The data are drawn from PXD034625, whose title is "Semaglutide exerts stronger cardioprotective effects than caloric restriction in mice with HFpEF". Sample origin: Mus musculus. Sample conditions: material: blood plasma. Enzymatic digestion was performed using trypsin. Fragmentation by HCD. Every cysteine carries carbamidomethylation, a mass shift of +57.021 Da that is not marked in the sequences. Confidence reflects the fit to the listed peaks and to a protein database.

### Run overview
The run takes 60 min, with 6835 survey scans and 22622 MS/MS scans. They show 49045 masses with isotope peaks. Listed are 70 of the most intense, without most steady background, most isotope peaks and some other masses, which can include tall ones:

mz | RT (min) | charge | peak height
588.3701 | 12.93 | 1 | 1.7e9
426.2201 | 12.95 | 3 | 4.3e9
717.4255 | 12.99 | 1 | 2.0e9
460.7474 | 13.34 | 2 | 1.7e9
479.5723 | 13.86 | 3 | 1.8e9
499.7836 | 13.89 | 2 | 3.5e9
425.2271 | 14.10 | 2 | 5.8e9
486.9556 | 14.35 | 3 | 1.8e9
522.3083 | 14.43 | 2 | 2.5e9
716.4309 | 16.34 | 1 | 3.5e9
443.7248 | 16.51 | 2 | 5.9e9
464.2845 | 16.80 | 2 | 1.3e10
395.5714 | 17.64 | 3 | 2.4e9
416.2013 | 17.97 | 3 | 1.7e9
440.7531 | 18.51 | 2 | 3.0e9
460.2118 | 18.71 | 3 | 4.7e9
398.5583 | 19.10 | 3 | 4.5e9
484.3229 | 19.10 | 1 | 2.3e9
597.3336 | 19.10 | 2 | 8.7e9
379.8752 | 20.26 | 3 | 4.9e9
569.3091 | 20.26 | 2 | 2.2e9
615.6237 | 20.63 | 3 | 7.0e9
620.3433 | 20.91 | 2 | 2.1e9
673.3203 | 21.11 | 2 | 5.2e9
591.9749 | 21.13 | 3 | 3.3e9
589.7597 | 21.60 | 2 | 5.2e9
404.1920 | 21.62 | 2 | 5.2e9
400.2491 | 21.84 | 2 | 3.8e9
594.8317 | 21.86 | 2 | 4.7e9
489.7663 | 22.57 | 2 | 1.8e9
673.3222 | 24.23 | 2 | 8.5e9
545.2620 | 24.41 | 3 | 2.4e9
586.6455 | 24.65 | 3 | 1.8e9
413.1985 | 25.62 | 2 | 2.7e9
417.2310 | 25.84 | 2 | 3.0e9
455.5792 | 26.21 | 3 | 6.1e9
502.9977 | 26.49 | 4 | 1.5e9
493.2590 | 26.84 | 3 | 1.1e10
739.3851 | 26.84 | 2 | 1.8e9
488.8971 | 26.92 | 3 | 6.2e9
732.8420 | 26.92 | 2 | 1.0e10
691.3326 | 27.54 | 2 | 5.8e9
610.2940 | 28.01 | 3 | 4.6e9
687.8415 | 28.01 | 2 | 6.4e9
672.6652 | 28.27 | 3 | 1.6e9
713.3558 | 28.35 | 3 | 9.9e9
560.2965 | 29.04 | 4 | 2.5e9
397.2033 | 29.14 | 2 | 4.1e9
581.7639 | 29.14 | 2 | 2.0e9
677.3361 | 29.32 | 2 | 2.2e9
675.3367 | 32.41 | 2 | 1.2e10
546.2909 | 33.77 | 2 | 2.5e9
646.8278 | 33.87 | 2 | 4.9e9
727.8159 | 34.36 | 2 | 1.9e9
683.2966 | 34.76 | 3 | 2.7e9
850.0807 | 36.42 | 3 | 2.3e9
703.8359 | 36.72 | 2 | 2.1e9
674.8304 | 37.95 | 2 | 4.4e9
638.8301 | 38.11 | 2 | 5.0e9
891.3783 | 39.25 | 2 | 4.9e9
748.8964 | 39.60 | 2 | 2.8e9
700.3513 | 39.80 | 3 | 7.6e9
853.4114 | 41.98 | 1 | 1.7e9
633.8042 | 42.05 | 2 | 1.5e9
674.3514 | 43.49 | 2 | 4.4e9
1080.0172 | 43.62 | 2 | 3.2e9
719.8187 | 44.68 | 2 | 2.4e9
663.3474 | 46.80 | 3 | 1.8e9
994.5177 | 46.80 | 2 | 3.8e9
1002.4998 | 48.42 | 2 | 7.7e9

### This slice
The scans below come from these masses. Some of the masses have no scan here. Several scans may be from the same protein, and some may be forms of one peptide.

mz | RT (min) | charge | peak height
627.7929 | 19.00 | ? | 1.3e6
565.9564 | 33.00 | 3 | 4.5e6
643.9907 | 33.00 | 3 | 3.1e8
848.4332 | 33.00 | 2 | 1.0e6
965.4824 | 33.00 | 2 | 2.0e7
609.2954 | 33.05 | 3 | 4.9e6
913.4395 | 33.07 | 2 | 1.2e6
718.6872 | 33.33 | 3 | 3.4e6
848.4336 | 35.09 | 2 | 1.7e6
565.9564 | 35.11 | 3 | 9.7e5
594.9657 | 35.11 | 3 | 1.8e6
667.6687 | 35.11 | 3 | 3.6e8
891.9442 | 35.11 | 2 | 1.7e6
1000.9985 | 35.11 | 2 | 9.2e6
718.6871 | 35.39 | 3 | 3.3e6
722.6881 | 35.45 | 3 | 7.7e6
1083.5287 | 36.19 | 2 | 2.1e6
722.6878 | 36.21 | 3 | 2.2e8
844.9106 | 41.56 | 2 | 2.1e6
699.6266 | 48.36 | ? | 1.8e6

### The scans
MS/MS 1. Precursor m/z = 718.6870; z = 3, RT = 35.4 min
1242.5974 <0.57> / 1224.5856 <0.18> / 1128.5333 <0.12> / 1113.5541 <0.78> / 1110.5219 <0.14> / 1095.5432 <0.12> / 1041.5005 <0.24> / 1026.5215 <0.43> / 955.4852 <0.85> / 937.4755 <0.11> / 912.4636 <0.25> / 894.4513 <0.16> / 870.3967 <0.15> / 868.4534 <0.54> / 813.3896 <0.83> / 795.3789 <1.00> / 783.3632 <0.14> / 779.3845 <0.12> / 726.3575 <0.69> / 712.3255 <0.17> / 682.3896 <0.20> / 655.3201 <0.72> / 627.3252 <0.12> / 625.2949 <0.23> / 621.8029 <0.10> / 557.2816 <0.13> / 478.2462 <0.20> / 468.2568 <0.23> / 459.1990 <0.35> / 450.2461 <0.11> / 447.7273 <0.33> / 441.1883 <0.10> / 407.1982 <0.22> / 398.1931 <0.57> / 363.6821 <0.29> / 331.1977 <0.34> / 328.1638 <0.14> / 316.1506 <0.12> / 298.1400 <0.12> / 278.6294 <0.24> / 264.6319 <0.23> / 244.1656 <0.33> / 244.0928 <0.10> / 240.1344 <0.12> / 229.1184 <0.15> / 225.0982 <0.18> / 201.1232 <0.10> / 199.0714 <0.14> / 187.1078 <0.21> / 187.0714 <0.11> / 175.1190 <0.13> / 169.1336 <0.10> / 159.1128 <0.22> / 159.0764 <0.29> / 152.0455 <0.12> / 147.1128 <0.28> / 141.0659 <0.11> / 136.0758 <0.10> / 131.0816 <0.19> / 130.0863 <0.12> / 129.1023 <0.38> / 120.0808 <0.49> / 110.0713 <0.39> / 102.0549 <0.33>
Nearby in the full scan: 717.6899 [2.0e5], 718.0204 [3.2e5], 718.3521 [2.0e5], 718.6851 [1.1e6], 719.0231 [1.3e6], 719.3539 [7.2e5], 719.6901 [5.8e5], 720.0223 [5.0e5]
First choice: H(ox)AFSPVASVESASGETLHSPK [medium, 75%]
What each peak is:
102.05  Imm-E
110.07  Imm-H
120.08  Imm-F
129.10  y1-18
130.09  y1-17
131.08  internal AS-28
141.07  internal AS-18
147.11  y1
159.08  internal AS
159.11  internal SV-28
187.07  internal GE
187.11  internal SV
201.12  internal VE-28
225.10  b2
229.12  internal VE
244.17  y2
278.63  b5(2+)
298.14  internal SVE-18
316.15  internal SVE
328.16  b6(2+)
331.20  y3
363.68  b7(2+)
398.19  b8-18(2+)
407.20  b8(2+)
441.19  b4-18
447.73  b9-18(2+)
450.25  y4-18
459.20  b4
468.26  y4
478.25  y9(2+)
557.28  y11(2+)
621.80  y12(2+)
627.33  a6
655.32  b6
682.39  y6
726.36  b7
795.38  b8-18
813.39  b8
868.45  y8
894.45  b9-18
912.46  b9
937.48  y9-18
955.49  y9
1026.52  y10
1041.50  b10
1095.54  y11-18
1110.52  b11-18
1113.55  y11
1128.53  b11
1224.59  y12-18
1242.60  y12

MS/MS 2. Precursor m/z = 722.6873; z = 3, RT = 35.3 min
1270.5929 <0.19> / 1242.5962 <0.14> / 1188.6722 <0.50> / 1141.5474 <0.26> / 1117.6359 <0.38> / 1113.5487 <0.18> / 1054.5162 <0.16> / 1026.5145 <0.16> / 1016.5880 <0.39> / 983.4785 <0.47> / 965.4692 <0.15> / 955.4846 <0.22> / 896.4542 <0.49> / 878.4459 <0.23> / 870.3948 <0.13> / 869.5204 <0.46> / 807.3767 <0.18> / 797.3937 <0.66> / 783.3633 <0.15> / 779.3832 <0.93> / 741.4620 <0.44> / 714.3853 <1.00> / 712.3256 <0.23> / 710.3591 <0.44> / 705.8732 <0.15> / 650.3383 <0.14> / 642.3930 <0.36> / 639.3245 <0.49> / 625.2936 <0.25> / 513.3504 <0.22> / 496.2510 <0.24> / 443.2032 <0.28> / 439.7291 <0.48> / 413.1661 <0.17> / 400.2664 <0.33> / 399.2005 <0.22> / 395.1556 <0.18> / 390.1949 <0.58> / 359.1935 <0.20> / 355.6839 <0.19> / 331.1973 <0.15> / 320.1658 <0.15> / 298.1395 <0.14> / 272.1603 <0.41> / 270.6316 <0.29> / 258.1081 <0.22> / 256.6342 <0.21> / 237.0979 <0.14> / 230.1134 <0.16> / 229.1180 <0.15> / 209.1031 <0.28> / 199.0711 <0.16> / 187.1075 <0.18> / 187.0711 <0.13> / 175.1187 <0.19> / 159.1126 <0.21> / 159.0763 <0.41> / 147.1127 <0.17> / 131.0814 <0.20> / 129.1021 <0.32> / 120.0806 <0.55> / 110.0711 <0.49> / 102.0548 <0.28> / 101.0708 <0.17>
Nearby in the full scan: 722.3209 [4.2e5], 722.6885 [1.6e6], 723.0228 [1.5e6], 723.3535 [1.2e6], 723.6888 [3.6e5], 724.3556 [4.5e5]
First choice: HAFSPVASVESASGETLHSPK(fo) [low, 45%] or HAFSPVASVESASGETLHS(fo)PK [very low, 15%]
Too few site-determining ions to place the modification firmly.
What each peak is under the best match:
102.05  Imm-E
110.07  Imm-H
120.08  Imm-F
131.08  internal AS-28
159.08  internal AS
159.11  internal SV-28
187.07  internal GE
187.11  internal SV
209.10  b2
229.12  internal VE
270.63  b5(2+)
272.16  y2
320.17  b6(2+)
355.68  b7(2+)
359.19  y3
390.19  b8-18(2+)
399.20  b8(2+)
439.73  b9-18(2+)
443.20  b4
496.25  y4
639.32  b6
710.36  b7
779.38  b8-18
797.39  b8
878.45  b9-18
896.45  b9
965.47  y9-18
983.48  y9
1054.52  y10
1141.55  y11

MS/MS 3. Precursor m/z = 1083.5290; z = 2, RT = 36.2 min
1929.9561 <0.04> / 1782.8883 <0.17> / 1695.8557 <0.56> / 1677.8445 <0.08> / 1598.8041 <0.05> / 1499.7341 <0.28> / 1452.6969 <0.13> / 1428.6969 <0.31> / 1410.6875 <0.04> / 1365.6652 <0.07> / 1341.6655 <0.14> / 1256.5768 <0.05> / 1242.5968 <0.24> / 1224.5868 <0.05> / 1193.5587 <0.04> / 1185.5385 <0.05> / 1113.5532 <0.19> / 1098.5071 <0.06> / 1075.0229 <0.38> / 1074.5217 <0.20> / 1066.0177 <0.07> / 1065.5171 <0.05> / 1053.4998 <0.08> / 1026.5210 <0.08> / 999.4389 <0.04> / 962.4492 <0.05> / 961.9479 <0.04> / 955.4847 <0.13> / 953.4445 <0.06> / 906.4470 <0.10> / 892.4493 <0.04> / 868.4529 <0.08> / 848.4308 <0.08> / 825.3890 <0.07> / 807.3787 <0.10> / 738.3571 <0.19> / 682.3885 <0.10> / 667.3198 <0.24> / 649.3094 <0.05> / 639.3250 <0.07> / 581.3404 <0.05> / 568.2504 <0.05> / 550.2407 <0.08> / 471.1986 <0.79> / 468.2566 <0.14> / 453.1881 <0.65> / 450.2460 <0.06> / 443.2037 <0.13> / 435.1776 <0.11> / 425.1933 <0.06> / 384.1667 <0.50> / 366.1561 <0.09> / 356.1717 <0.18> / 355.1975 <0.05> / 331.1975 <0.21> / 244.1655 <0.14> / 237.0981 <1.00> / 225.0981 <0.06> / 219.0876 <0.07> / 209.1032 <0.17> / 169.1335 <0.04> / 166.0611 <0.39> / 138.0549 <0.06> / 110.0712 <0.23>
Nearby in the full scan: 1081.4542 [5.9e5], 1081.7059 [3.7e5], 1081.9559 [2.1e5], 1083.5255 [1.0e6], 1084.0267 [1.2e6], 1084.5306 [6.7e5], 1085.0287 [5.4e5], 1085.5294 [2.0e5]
First choice: (fo)-HAFSPVASVESASGETLHSPK [fairly high, 90%]
What each peak is:
110.07  Imm-H
166.06  b1
209.10  a2
219.09  b2-18
225.10  internal HS
237.10  b2
244.17  y2
331.20  y3
355.20  internal SPVA
356.17  a3
366.16  b3-18
384.17  b3
443.20  a4
450.25  y4-18
453.19  b4-18
468.26  y4
471.20  b4
550.24  b5-18
568.25  b5
581.34  y5
639.33  a6
649.31  b6-18
667.32  b6
682.39  y6
738.36  b7
807.38  b8-18
825.39  b8
848.43  y17(2+)
868.45  y8
906.45  b9-18
955.48  y9
961.95  b19(2+)
962.45  b19(2+) iso1
1026.52  y10
1053.50  b10
1074.52  parent-18(2+)
1075.02  parent-17(2+)
1113.55  y11
1193.56  b12-18
1224.59  y12-18
1242.60  y12
1341.67  y13
1410.69  y14-18
1428.70  y14
1499.73  y15
1598.80  y16
1677.84  y17-18
1695.86  y17
1782.89  y18
1929.96  y19

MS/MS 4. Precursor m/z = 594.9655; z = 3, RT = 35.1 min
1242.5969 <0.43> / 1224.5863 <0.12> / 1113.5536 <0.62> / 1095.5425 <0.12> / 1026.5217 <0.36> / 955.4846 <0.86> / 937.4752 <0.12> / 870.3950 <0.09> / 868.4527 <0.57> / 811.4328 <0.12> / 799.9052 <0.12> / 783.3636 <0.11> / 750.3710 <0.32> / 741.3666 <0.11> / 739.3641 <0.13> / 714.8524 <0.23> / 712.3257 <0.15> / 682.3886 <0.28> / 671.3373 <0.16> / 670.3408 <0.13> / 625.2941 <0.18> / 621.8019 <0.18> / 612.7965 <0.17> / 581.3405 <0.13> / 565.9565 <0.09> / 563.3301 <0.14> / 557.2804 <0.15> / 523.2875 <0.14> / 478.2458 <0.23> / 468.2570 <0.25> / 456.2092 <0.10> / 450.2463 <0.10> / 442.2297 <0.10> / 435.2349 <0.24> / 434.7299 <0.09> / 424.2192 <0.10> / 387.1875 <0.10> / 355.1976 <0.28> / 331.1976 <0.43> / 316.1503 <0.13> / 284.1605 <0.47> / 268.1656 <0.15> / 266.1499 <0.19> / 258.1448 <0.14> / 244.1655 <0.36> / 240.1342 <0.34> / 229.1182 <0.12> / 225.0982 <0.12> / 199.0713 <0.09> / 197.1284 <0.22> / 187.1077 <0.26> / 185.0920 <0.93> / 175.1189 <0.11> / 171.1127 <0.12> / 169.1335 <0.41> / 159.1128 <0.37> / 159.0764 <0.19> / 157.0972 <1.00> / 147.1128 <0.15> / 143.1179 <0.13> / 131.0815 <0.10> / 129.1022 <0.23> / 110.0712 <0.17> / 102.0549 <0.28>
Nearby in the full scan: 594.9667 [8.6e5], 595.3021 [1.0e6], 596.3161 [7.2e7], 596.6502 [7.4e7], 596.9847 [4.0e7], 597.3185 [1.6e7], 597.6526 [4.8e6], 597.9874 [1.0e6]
Against scan 3, the neutral mass is about 383.17 Da lighter. Recurring here: scan 3's y4, y5, y6, y8, y9, y10, y11 and y12. Moved by the same mass: that scan's b7 to 355.20 (b4 here), b8 to 442.23 (b5 here), b10 to 670.34 (b7 here).
First choice: SPVASVESASGETLHSPK [high, 99%]
What each peak is:
102.05  Imm-E
110.07  Imm-H
129.10  y1-18
131.08  internal AS-28
143.12  internal VA-28
147.11  y1
157.10  a2
159.08  internal AS
159.11  internal SV-28
169.13  internal PV-28
171.11  internal VA
185.09  b2
187.11  internal SV
197.13  internal PV
225.10  internal HS
229.12  internal VE
240.13  internal VAS-18
244.17  y2
258.14  internal VAS
266.15  b3-18
268.17  internal PVA
284.16  b3
316.15  internal SVE
331.20  y3
355.20  b4
387.19  internal ASVE
424.22  b5-18
434.73  y8(2+)
435.23  internal LHSP
442.23  b5
450.25  y4-18
468.26  y4
478.25  y9(2+)
523.29  b6-18
557.28  y11(2+)
563.33  y5-18
565.96  y17(3+)
581.34  y5
612.80  y12-18(2+)
621.80  y12(2+)
670.34  b7
671.34  y13(2+)
682.39  y6
714.85  y14(2+)
739.36  b8-18
741.37  y15-18(2+)
750.37  y15(2+)
799.91  y16(2+)
811.43  y7
868.45  y8
937.48  y9-18
955.48  y9
1026.52  y10
1095.54  y11-18
1113.55  y11
1224.59  y12-18
1242.60  y12

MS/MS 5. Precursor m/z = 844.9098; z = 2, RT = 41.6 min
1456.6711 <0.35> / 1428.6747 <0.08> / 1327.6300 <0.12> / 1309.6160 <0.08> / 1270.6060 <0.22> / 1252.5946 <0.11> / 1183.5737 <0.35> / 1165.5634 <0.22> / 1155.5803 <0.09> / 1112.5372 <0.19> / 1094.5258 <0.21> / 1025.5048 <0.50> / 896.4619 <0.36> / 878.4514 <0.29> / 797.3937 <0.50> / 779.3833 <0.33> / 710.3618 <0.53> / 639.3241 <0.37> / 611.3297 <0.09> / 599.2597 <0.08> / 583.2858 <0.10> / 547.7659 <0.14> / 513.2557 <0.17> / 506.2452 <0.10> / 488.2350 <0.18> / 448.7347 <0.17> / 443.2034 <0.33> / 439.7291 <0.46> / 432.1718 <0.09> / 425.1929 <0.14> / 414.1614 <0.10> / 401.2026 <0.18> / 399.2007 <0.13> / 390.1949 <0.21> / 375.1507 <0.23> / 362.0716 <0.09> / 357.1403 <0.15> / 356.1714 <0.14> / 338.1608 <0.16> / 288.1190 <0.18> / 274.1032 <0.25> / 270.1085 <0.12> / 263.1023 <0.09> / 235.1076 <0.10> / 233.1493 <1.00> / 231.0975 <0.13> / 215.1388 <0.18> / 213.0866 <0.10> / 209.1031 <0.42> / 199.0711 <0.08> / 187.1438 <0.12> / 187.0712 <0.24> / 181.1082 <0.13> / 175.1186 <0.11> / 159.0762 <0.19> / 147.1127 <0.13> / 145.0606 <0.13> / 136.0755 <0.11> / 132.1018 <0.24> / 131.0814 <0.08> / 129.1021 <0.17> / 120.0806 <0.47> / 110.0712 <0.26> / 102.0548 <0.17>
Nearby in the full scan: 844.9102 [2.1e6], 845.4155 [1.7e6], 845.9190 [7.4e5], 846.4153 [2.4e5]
First choice: HAFSPVASVESASGETL [high, 99%]
What each peak is:
102.05  Imm-E
110.07  Imm-H
120.08  Imm-F
131.08  internal AS-28
132.10  y1
145.06  internal SG
159.08  internal AS
181.11  a2
187.07  internal GE
209.10  b2
213.09  internal ET-18
215.14  y2-18
231.10  internal ET
233.15  y2
235.11  internal FS
270.11  internal ESA-18
274.10  internal SGE
288.12  internal ESA
338.16  b3-18
356.17  b3
375.15  internal ESAS
390.19  b8-18(2+)
399.20  b8(2+)
401.20  y4-18
425.19  b4-18
439.73  b9-18(2+)
443.20  b4
448.73  b9(2+)
488.24  y5-18
506.25  y5
513.26  b10(2+)
547.77  b11-18(2+)
583.29  b12-18(2+)
611.33  a6
639.32  b6
710.36  b7
779.38  b8-18
797.39  b8
878.45  b9-18
896.46  b9
1025.50  b10
1094.53  b11-18
1112.54  b11
1155.58  a12
1165.56  b12-18
1183.57  b12
1252.59  b13-18
1270.61  b13
1309.62  b14-18
1327.63  b14
1428.67  a15
1456.67  b15

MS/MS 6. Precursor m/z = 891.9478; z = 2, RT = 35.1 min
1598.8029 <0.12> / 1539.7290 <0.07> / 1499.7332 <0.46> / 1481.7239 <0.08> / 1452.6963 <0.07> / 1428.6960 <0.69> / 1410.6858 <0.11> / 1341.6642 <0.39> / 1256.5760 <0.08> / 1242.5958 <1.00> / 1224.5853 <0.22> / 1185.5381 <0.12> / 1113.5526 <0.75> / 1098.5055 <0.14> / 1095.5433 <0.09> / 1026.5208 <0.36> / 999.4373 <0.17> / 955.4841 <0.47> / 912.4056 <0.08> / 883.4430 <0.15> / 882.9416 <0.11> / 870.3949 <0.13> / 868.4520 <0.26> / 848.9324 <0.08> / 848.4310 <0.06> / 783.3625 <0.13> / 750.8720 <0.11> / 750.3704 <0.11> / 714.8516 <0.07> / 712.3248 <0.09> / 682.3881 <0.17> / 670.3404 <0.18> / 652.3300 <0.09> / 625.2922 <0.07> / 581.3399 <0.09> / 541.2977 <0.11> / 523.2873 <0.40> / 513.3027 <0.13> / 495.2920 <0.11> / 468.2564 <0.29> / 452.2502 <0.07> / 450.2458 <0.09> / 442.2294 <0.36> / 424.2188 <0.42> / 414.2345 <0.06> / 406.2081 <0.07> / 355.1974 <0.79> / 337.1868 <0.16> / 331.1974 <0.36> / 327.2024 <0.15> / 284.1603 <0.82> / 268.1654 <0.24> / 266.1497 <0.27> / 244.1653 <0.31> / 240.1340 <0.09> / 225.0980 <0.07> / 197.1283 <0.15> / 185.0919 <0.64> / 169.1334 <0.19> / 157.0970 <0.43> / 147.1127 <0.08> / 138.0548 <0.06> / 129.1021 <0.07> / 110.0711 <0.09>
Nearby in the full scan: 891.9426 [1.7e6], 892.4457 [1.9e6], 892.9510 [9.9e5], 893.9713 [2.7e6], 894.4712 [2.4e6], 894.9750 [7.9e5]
The same neutral mass as scan 4, at another charge and at about the same time. The peaks in common include that scan's y6, y8, y9, y10, y11, y12, y14(2+) and y15(2+).
First choice: SPVASVESASGETLHSPK [high, 99%]
What each peak is:
110.07  Imm-H
129.10  y1-18
147.11  y1
157.10  a2
169.13  internal PV-28
185.09  b2
197.13  internal PV
225.10  internal HS
244.17  y2
266.15  b3-18
268.17  internal PVA
284.16  b3
327.20  a4
331.20  y3
337.19  b4-18
355.20  b4
414.23  a5
424.22  b5-18
442.23  b5
450.25  y4-18
468.26  y4
513.30  a6
523.29  b6-18
541.30  b6
581.34  y5
652.33  b7-18
670.34  b7
682.39  y6
714.85  y14(2+)
750.37  y15(2+)
750.87  y15(2+) iso1
848.43  y17(2+)
848.93  y17(2+) iso1
868.45  y8
882.94  parent-18(2+)
883.44  parent-18(2+) iso1
955.48  y9
1026.52  y10
1095.54  y11-18
1113.55  y11
1224.59  y12-18
1242.60  y12
1341.66  y13
1410.69  y14-18
1428.70  y14
1452.70  b15
1481.72  y15-18
1499.73  y15
1539.73  b16
1598.80  y16

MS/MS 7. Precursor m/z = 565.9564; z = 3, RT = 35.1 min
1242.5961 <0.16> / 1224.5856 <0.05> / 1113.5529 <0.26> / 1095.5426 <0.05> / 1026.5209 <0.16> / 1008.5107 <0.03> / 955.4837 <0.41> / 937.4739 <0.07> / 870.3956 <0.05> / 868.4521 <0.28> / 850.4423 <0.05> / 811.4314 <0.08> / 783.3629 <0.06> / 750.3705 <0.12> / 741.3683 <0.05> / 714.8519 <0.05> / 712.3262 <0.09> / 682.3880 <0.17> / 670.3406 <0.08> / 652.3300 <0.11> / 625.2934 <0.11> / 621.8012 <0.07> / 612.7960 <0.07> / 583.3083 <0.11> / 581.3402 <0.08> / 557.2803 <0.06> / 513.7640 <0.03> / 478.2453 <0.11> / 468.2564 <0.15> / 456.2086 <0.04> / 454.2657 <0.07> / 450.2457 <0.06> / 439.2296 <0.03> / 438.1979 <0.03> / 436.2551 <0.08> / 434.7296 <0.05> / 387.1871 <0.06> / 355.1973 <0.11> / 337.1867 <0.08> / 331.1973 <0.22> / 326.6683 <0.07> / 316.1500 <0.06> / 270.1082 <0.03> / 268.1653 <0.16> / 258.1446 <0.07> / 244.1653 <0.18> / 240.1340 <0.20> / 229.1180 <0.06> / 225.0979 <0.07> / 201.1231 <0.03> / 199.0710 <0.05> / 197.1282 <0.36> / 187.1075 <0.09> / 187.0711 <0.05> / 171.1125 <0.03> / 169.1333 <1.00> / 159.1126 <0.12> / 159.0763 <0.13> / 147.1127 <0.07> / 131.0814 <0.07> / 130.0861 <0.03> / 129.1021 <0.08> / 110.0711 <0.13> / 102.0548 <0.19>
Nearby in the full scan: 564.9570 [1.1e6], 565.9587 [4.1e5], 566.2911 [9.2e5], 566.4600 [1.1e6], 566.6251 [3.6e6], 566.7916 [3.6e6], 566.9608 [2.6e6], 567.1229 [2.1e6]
Compared with scan 4, this peptide measures about 87.03 Da lighter. The two peak together, so the shorter may have broken off the longer in the ion source. Recurring here: scan 4's y9(2+), y10, y11, y11(2+), y12, y12(2+), y14(2+) and y15(2+). Shifted by that mass: scan 4's b3 to 197.13 (b2 here), b4 to 268.17 (b3 here), b5 to 355.20 (b4 here), b7 to 583.31 (b6 here).
First choice: PVASVESASGETLHSPK [high, 99%]
What each peak is:
102.05  Imm-E
110.07  Imm-H
129.10  y1-18
130.09  y1-17
131.08  internal AS-28
147.11  y1
159.08  internal AS
159.11  internal SV-28
169.13  a2
171.11  internal VA
187.07  internal GE
187.11  internal SV
197.13  b2
201.12  internal VE-28
225.10  internal HS
229.12  internal VE
240.13  internal VAS-18
244.17  y2
258.14  internal VAS
268.17  b3
316.15  internal SVE
331.20  y3
337.19  b4-18
355.20  b4
387.19  internal ASVE
434.73  y8(2+)
436.26  b5-18
439.23  internal TLHS
450.25  y4-18
454.27  b5
468.26  y4
478.25  y9(2+)
513.76  y10(2+)
557.28  y11(2+)
581.34  y5
583.31  b6
612.80  y12-18(2+)
621.80  y12(2+)
652.33  b7-18
670.34  b7
682.39  y6
714.85  y14(2+)
750.37  y15(2+)
811.43  y7
850.44  y8-18
868.45  y8
937.47  y9-18
955.48  y9
1008.51  y10-18
1026.52  y10
1095.54  y11-18
1113.55  y11
1224.59  y12-18
1242.60  y12

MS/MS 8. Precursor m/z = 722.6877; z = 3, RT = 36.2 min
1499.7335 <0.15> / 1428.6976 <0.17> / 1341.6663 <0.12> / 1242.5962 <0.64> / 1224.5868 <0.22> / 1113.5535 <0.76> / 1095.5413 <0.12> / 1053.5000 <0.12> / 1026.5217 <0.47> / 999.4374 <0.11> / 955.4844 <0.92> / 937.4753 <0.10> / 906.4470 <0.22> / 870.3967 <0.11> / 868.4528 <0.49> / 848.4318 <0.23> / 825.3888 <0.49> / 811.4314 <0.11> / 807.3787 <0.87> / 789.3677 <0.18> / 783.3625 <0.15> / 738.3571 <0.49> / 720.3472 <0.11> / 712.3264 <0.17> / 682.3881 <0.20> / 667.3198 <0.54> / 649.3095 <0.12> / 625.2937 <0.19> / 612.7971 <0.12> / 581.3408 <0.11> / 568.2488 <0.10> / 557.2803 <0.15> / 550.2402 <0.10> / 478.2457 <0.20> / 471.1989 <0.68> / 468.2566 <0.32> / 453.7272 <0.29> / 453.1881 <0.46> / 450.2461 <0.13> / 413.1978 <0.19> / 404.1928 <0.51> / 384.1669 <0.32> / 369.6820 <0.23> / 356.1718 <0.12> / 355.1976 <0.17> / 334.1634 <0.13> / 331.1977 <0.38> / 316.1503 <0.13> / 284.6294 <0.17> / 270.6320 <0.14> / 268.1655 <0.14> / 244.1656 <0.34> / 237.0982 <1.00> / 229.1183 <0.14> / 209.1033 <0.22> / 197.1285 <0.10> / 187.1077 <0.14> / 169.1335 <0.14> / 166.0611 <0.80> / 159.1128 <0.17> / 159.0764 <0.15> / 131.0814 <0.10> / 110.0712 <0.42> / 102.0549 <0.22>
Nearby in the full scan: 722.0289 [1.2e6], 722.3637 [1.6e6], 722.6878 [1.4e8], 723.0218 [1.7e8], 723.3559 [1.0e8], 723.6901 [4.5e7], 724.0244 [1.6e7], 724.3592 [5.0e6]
The same neutral mass as scan 3, in a different charge state and at about the same time. The peaks in common include scan 3's y9, y10, y11, y12, y13, y14, y15 and y17(2+).
First choice: (fo)-HAFSPVASVESASGETLHSPK [fairly high, 90%]
What each peak is:
102.05  Imm-E
110.07  Imm-H
131.08  internal AS-28
159.08  internal AS
159.11  internal SV-28
166.06  b1
169.13  internal PV-28
187.11  internal SV
197.13  internal PV
209.10  a2
229.12  internal VE
237.10  b2
244.17  y2
268.17  internal PVA
284.63  b5(2+)
316.15  internal SVE
331.20  y3
334.16  b6(2+)
355.20  internal SPVA
356.17  a3
369.68  b7(2+)
384.17  b3
404.19  b8-18(2+)
413.20  b8(2+)
450.25  y4-18
453.19  b4-18
453.73  b9-18(2+)
468.26  y4
471.20  b4
478.25  y9(2+)
550.24  b5-18
557.28  y11(2+)
568.25  b5
581.34  y5
612.80  y12-18(2+)
649.31  b6-18
667.32  b6
682.39  y6
720.35  b7-18
738.36  b7
807.38  b8-18
811.43  y7
825.39  b8
848.43  y17(2+)
868.45  y8
906.45  b9-18
937.48  y9-18
955.48  y9
1026.52  y10
1053.50  b10
1095.54  y11-18
1113.55  y11
1224.59  y12-18
1242.60  y12
1341.67  y13
1428.70  y14
1499.73  y15

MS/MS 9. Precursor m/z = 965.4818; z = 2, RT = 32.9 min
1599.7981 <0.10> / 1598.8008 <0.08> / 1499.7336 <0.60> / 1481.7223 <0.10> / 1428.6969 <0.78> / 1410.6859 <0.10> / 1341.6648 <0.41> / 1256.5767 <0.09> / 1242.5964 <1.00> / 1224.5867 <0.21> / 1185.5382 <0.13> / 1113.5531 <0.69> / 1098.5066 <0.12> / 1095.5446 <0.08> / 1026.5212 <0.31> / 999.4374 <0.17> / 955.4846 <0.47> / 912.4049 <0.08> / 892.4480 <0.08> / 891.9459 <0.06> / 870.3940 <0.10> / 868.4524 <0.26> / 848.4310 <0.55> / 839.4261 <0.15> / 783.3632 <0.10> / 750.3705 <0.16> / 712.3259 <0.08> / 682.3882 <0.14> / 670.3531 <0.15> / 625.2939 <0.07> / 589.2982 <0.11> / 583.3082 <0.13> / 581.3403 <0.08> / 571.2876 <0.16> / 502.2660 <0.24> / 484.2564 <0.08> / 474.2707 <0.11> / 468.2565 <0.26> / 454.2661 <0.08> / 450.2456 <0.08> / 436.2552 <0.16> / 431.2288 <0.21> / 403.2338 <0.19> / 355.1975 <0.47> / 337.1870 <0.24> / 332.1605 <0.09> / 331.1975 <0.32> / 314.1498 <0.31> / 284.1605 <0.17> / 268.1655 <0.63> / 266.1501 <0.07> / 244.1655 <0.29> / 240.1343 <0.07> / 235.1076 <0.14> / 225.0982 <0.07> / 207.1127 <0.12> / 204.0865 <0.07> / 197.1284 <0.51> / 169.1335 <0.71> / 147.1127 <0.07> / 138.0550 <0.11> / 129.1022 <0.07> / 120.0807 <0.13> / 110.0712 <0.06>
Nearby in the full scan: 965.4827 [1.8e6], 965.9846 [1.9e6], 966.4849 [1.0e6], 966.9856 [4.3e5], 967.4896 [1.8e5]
Compared with scan 6, the neutral mass is about 147.07 Da heavier. Recurring here: scan 6's y11, y12, y13, y14, y15, y15(2+), y16 and y17(2+). Moved by the same mass: that scan's b2 to 332.16 (b3 here), b3 to 431.23 (b4 here), b4 to 502.27 (b5 here), b5 to 589.30 (b6 here).
First choice: FSPVASVESASGETLHSPK [high, 99%]
What each peak is:
110.07  Imm-H
120.08  Imm-F
129.10  y1-18
147.11  y1
169.13  internal PV-28
197.13  internal PV
207.11  a2
225.10  internal HS
235.11  b2
244.17  y2
266.15  internal SPV-18
268.17  internal PVA
284.16  internal SPV
314.15  b3-18
331.20  y3
332.16  b3
355.20  internal SPVA
403.23  a4
431.23  b4
450.25  y4-18
454.27  internal PVASV
468.26  y4
474.27  a5
484.26  b5-18
502.27  b5
571.29  b6-18
581.34  y5
583.31  internal PVASVE
589.30  b6
670.35  b7-18
682.39  y6
750.37  y15(2+)
839.43  y17-18(2+)
848.43  y17(2+)
868.45  y8
891.95  y18(2+)
892.45  y18(2+) iso1
955.48  y9
1026.52  y10
1095.54  y11-18
1113.55  y11
1224.59  y12-18
1242.60  y12
1341.66  y13
1410.69  y14-18
1428.70  y14
1481.72  y15-18
1499.73  y15
1598.80  y16
1599.80  y16 iso1

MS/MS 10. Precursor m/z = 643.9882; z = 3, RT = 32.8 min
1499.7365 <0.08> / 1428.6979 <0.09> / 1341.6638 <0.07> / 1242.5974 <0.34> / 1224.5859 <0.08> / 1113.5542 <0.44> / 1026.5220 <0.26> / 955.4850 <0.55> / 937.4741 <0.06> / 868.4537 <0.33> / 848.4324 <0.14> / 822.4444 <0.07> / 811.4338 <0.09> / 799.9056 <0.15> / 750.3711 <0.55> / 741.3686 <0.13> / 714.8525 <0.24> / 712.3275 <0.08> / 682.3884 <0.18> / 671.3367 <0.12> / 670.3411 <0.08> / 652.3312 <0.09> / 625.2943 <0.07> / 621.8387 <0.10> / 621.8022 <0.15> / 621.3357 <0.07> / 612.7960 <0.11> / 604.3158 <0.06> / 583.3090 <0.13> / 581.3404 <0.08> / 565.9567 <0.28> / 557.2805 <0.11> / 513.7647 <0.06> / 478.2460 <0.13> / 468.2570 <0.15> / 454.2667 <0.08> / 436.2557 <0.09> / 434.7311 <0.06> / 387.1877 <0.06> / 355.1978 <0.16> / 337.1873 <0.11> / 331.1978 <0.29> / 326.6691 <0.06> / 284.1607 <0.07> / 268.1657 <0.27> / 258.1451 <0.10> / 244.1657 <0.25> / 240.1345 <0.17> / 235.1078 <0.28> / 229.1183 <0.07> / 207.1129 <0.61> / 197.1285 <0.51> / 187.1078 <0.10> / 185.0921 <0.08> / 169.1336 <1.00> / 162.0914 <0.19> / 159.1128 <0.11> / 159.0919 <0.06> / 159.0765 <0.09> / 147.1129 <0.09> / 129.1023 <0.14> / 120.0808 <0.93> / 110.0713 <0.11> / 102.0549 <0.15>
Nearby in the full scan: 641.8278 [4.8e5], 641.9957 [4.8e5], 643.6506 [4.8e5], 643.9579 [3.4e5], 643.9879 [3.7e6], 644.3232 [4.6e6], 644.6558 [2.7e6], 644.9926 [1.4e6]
Same neutral mass as scan 9, at another charge and at about the same time. Shared peaks include scan 9's y10, y11, y12, y13, y14, y15, y15(2+) and y17(2+).
First choice: FSPVASVESASGETLHSPK [high, 99%]
What each peak is:
102.05  Imm-E
110.07  Imm-H
120.08  Imm-F
129.10  y1-18
147.11  y1
159.08  internal AS
159.11  internal SV-28
169.13  internal PV-28
185.09  internal SP
187.11  internal SV
197.13  internal PV
207.11  a2
229.12  internal VE
235.11  b2
240.13  internal VAS-18
244.17  y2
258.15  internal VAS
268.17  internal PVA
284.16  internal SPV
331.20  y3
355.20  internal SPVA
387.19  internal ASVE
434.73  y8(2+)
454.27  internal PVASV
468.26  y4
478.25  y9(2+)
513.76  y10(2+)
557.28  y11(2+)
565.96  y17(3+)
581.34  y5
583.31  internal PVASVE
612.80  y12-18(2+)
621.80  y12(2+)
671.34  y13(2+)
682.39  y6
714.85  y14(2+)
741.37  y15-18(2+)
750.37  y15(2+)
799.91  y16(2+)
811.43  y7
848.43  y17(2+)
868.45  y8
937.47  y9-18
955.49  y9
1026.52  y10
1113.55  y11
1224.59  y12-18
1242.60  y12
1341.66  y13
1428.70  y14
1499.74  y15

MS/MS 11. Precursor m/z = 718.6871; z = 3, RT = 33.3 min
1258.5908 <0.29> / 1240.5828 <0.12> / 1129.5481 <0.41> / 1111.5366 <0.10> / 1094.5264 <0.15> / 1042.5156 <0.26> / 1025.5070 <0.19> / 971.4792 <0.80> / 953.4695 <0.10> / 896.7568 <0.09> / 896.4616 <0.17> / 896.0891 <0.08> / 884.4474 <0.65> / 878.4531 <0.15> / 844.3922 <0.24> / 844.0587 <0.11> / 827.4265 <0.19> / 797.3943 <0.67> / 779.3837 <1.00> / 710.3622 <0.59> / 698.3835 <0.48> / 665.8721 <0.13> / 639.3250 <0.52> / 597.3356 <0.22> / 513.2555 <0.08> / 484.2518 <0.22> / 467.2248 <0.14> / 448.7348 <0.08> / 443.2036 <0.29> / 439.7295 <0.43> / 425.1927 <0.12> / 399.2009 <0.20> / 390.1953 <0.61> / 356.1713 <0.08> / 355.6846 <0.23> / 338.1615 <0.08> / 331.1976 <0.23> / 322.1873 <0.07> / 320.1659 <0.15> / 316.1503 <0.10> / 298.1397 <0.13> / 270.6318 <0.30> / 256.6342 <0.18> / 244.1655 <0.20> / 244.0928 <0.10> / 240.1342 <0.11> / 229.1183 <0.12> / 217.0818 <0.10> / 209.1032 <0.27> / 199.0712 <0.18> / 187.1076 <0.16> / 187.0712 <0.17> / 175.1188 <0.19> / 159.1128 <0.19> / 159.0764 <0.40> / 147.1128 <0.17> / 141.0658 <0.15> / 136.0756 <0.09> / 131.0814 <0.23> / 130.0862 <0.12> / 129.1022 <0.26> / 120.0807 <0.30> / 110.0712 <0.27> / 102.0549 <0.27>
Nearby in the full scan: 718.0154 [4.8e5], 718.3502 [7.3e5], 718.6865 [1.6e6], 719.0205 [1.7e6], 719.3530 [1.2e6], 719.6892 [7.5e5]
Against scan 9, this peptide measures about 224.09 Da heavier. Shared peaks include that scan's y1, y2 and y3.
First choice: HAFSPVASVESASGETLH(ox)SPK [fairly high, 90%]
What each peak is:
102.05  Imm-E
110.07  Imm-H
120.08  Imm-F
129.10  y1-18
130.09  y1-17
131.08  internal AS-28
141.07  internal AS-18
147.11  y1
159.08  internal AS
159.11  internal SV-28
187.07  internal GE
187.11  internal SV
199.07  internal ES-18
209.10  b2
217.08  internal ES
229.12  internal VE
244.17  y2
270.63  b5(2+)
298.14  internal SVE-18
316.15  internal SVE
320.17  b6(2+)
331.20  y3
338.16  b3-18
355.68  b7(2+)
356.17  b3
390.20  b8-18(2+)
399.20  b8(2+)
425.19  b4-18
439.73  b9-18(2+)
443.20  b4
448.73  b9(2+)
467.22  y4-17
484.25  y4
513.26  b10(2+)
597.34  y5
639.33  b6
698.38  y6
710.36  b7
779.38  b8-18
797.39  b8
827.43  y7
878.45  b9-18
884.45  y8
896.46  b9
953.47  y9-18
971.48  y9
1025.51  b10
1042.52  y10
1094.53  b11-18
1111.54  y11-18
1129.55  y11
1240.58  y12-18
1258.59  y12

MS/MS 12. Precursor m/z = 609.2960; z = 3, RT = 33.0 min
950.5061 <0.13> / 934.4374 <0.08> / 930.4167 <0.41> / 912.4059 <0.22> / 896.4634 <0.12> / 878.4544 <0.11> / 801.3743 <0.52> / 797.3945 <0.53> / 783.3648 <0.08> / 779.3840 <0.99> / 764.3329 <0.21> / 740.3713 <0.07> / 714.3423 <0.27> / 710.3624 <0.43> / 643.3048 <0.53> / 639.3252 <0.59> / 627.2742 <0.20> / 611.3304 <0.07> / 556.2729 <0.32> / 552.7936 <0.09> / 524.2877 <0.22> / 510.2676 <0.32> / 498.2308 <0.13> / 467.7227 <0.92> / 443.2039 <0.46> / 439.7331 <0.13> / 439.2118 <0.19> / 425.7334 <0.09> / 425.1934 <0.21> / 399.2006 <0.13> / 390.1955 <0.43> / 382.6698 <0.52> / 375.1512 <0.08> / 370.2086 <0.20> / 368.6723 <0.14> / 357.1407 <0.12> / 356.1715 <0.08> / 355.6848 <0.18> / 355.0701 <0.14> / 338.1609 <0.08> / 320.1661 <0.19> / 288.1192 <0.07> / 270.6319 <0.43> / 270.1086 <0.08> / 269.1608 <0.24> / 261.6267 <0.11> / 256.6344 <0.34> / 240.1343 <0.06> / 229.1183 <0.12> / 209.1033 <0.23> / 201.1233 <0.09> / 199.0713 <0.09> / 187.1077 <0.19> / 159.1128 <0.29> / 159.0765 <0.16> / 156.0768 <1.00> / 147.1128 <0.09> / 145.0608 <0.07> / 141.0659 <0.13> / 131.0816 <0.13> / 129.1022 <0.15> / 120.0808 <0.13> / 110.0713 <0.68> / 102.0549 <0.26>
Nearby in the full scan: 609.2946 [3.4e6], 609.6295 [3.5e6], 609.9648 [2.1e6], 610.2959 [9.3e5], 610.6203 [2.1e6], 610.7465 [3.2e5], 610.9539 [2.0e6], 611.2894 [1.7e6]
Relative to scan 5, this peptide measures about 137.06 Da heavier. The peaks in common include scan 5's b2, b3, b4, b6, b7, b8, b8(2+) and b9. Shifted by that mass: scan 5's y1 to 269.16 (y2 here), y2 to 370.21 (y3 here), y5 to 643.30 (y6 here).
First choice: HAFSPVASVESASGETLH [high, 99%]
What each peak is:
102.05  Imm-E
110.07  Imm-H
120.08  Imm-F
131.08  internal AS-28
141.07  internal AS-18
145.06  internal SG
156.08  y1
159.08  internal AS
159.11  internal SV-28
187.11  internal SV
201.12  internal VE-28
209.10  b2
229.12  internal VE
261.63  b5-18(2+)
269.16  y2
270.11  internal ESA-18
270.63  b5(2+)
288.12  internal ESA
320.17  b6(2+)
338.16  b3-18
355.68  b7(2+)
356.17  b3
370.21  y3
375.15  internal ESAS
390.20  b8-18(2+)
399.20  b8(2+)
425.19  b4-18
439.73  b9-18(2+)
443.20  b4
556.27  y5
611.33  a6
639.33  b6
643.30  y6
710.36  b7
714.34  y7
779.38  b8-18
783.36  y8-18
797.39  b8
801.37  y8
878.45  b9-18
896.46  b9
912.41  y9-18
930.42  y9

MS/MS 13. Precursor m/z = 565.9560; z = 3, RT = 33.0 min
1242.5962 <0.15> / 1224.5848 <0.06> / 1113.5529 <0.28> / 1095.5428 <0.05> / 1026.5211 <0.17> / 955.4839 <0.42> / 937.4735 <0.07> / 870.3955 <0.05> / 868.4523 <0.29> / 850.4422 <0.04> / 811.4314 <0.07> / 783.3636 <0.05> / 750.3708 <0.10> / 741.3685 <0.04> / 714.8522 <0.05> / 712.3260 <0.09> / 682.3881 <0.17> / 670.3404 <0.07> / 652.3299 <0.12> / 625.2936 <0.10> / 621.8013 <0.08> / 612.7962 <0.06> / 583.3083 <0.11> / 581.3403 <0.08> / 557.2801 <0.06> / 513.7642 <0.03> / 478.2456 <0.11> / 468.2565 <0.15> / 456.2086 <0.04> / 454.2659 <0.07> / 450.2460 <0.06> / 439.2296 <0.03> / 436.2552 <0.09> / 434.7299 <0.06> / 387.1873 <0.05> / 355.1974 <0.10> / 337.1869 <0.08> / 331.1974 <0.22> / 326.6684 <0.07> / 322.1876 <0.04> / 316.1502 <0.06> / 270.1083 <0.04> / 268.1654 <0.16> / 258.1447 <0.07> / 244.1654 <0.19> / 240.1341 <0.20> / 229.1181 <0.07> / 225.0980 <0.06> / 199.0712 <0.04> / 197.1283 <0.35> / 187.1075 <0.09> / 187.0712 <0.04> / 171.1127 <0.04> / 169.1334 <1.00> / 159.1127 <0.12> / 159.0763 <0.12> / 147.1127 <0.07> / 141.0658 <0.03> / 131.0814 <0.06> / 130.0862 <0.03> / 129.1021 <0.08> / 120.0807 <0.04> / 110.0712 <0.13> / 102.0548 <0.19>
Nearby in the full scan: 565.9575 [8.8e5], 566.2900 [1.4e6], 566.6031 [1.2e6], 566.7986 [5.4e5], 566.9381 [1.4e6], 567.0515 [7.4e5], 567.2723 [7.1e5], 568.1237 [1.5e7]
The same precursor as scan 7, but 2 min earlier. Recurring here: that scan's y10, y10(2+), y11, y11(2+), y12, y12(2+), y14(2+) and y15(2+).
First choice: PVASVESASGETLHSPK [high, 99%]
What each peak is:
102.05  Imm-E
110.07  Imm-H
129.10  y1-18
130.09  y1-17
131.08  internal AS-28
141.07  internal AS-18
147.11  y1
159.08  internal AS
159.11  internal SV-28
169.13  a2
171.11  internal VA
187.07  internal GE
187.11  internal SV
197.13  b2
225.10  internal HS
229.12  internal VE
240.13  internal VAS-18
244.17  y2
258.14  internal VAS
268.17  b3
316.15  internal SVE
331.20  y3
337.19  b4-18
355.20  b4
387.19  internal ASVE
434.73  y8(2+)
436.26  b5-18
439.23  internal TLHS
450.25  y4-18
454.27  b5
468.26  y4
478.25  y9(2+)
513.76  y10(2+)
557.28  y11(2+)
581.34  y5
583.31  b6
612.80  y12-18(2+)
621.80  y12(2+)
652.33  b7-18
670.34  b7
682.39  y6
714.85  y14(2+)
750.37  y15(2+)
811.43  y7
850.44  y8-18
868.45  y8
937.47  y9-18
955.48  y9
1026.52  y10
1095.54  y11-18
1113.55  y11
1224.58  y12-18
1242.60  y12

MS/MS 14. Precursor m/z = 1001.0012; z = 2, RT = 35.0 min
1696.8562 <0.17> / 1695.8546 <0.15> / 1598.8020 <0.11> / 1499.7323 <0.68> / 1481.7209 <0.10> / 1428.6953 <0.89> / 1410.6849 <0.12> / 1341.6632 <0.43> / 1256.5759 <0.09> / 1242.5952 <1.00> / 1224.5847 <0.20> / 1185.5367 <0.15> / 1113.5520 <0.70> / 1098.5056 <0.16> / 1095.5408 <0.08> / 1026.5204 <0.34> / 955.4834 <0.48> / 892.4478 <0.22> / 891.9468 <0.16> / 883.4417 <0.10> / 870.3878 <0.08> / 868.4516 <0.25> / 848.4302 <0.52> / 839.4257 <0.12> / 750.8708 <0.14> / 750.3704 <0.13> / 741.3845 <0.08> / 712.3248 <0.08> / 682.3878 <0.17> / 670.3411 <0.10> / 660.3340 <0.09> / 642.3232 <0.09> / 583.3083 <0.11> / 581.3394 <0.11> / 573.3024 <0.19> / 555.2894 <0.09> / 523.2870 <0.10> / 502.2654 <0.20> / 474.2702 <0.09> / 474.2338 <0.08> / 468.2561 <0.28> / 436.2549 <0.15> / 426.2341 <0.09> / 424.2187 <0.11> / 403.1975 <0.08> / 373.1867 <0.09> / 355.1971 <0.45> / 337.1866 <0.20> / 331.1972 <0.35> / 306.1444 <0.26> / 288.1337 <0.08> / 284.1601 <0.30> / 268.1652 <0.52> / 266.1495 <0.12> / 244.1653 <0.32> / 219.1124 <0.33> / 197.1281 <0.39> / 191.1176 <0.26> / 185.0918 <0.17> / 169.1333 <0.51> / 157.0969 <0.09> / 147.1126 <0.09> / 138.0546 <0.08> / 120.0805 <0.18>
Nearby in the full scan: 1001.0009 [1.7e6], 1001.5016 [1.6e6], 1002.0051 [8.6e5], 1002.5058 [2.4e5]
Compared with scan 9, this peptide measures about 71.04 Da heavier. The peaks in common include that scan's y12, y13, y14, y15, y15(2+), y16, y17(2+) and y18(2+). Shifted by that mass: scan 9's b2 to 306.14 (b3 here), b3 to 403.20 (b4 here), b4 to 502.27 (b5 here), b5 to 573.30 (b6 here), b6 to 660.33 (b7 here).
First choice: AFSPVASVESASGETLHSPK [high, 99%]
What each peak is:
120.08  Imm-F
147.11  y1
157.10  internal SP-28
169.13  internal PV-28
185.09  internal SP
191.12  a2
197.13  internal PV
219.11  b2
244.17  y2
266.15  internal SPV-18
268.17  internal PVA
284.16  internal SPV
288.13  b3-18
306.14  b3
331.20  y3
355.20  internal SPVA
403.20  b4
468.26  y4
474.27  a5
502.27  b5
555.29  b6-18
573.30  b6
581.34  y5
583.31  internal PVASVE
642.32  b7-18
660.33  b7
682.39  y6
750.37  y15(2+)
750.87  y15(2+) iso1
839.43  y17-18(2+)
848.43  y17(2+)
868.45  y8
891.95  y18(2+)
892.45  y18(2+) iso1
955.48  y9
1026.52  y10
1095.54  y11-18
1113.55  y11
1224.58  y12-18
1242.60  y12
1341.66  y13
1410.68  y14-18
1428.70  y14
1481.72  y15-18
1499.73  y15
1598.80  y16
1695.85  y17
1696.86  y17 iso1

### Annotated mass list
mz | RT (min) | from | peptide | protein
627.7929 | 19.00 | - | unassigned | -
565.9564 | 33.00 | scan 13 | PVASVESASGETLHSPK | Ahsg
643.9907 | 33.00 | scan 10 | FSPVASVESASGETLHSPK | Ahsg
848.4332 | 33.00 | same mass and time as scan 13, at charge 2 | PVASVESASGETLHSPK | Ahsg
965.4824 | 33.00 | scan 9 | FSPVASVESASGETLHSPK | Ahsg
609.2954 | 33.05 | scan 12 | HAFSPVASVESASGETLH | Ahsg
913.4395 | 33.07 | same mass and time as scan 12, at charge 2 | HAFSPVASVESASGETLH | Ahsg
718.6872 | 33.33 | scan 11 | HAFSPVASVESASGETLH(ox)SPK | Ahsg
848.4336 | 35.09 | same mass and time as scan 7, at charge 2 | PVASVESASGETLHSPK | Ahsg
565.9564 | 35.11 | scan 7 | PVASVESASGETLHSPK | Ahsg
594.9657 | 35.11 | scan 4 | SPVASVESASGETLHSPK | Ahsg
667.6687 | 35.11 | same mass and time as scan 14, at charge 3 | AFSPVASVESASGETLHSPK | Ahsg
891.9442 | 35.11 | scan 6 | SPVASVESASGETLHSPK | Ahsg
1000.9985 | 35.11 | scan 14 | AFSPVASVESASGETLHSPK | Ahsg
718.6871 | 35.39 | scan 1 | H(ox)AFSPVASVESASGETLHSPK (uncertain) | Ahsg, if the peptide is right
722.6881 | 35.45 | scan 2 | HAFSPVASVESASGETLHSPK(fo) (only a guess) | Ahsg, if the peptide is right
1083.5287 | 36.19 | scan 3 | (fo)-HAFSPVASVESASGETLHSPK | Ahsg
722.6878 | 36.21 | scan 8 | (fo)-HAFSPVASVESASGETLHSPK | Ahsg
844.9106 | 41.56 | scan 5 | HAFSPVASVESASGETL | Ahsg
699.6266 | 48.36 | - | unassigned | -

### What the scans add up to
- Scans 3, 4, 5, 6, 7, 8, 9, 10, 11, 12, 13 and 14: 7 peptides of Alpha-2-HS-glycoprotein (Ahsg, P29699). These scans cover residues 302-322 of its 345 residues. Scans 1 and 2 may belong here too.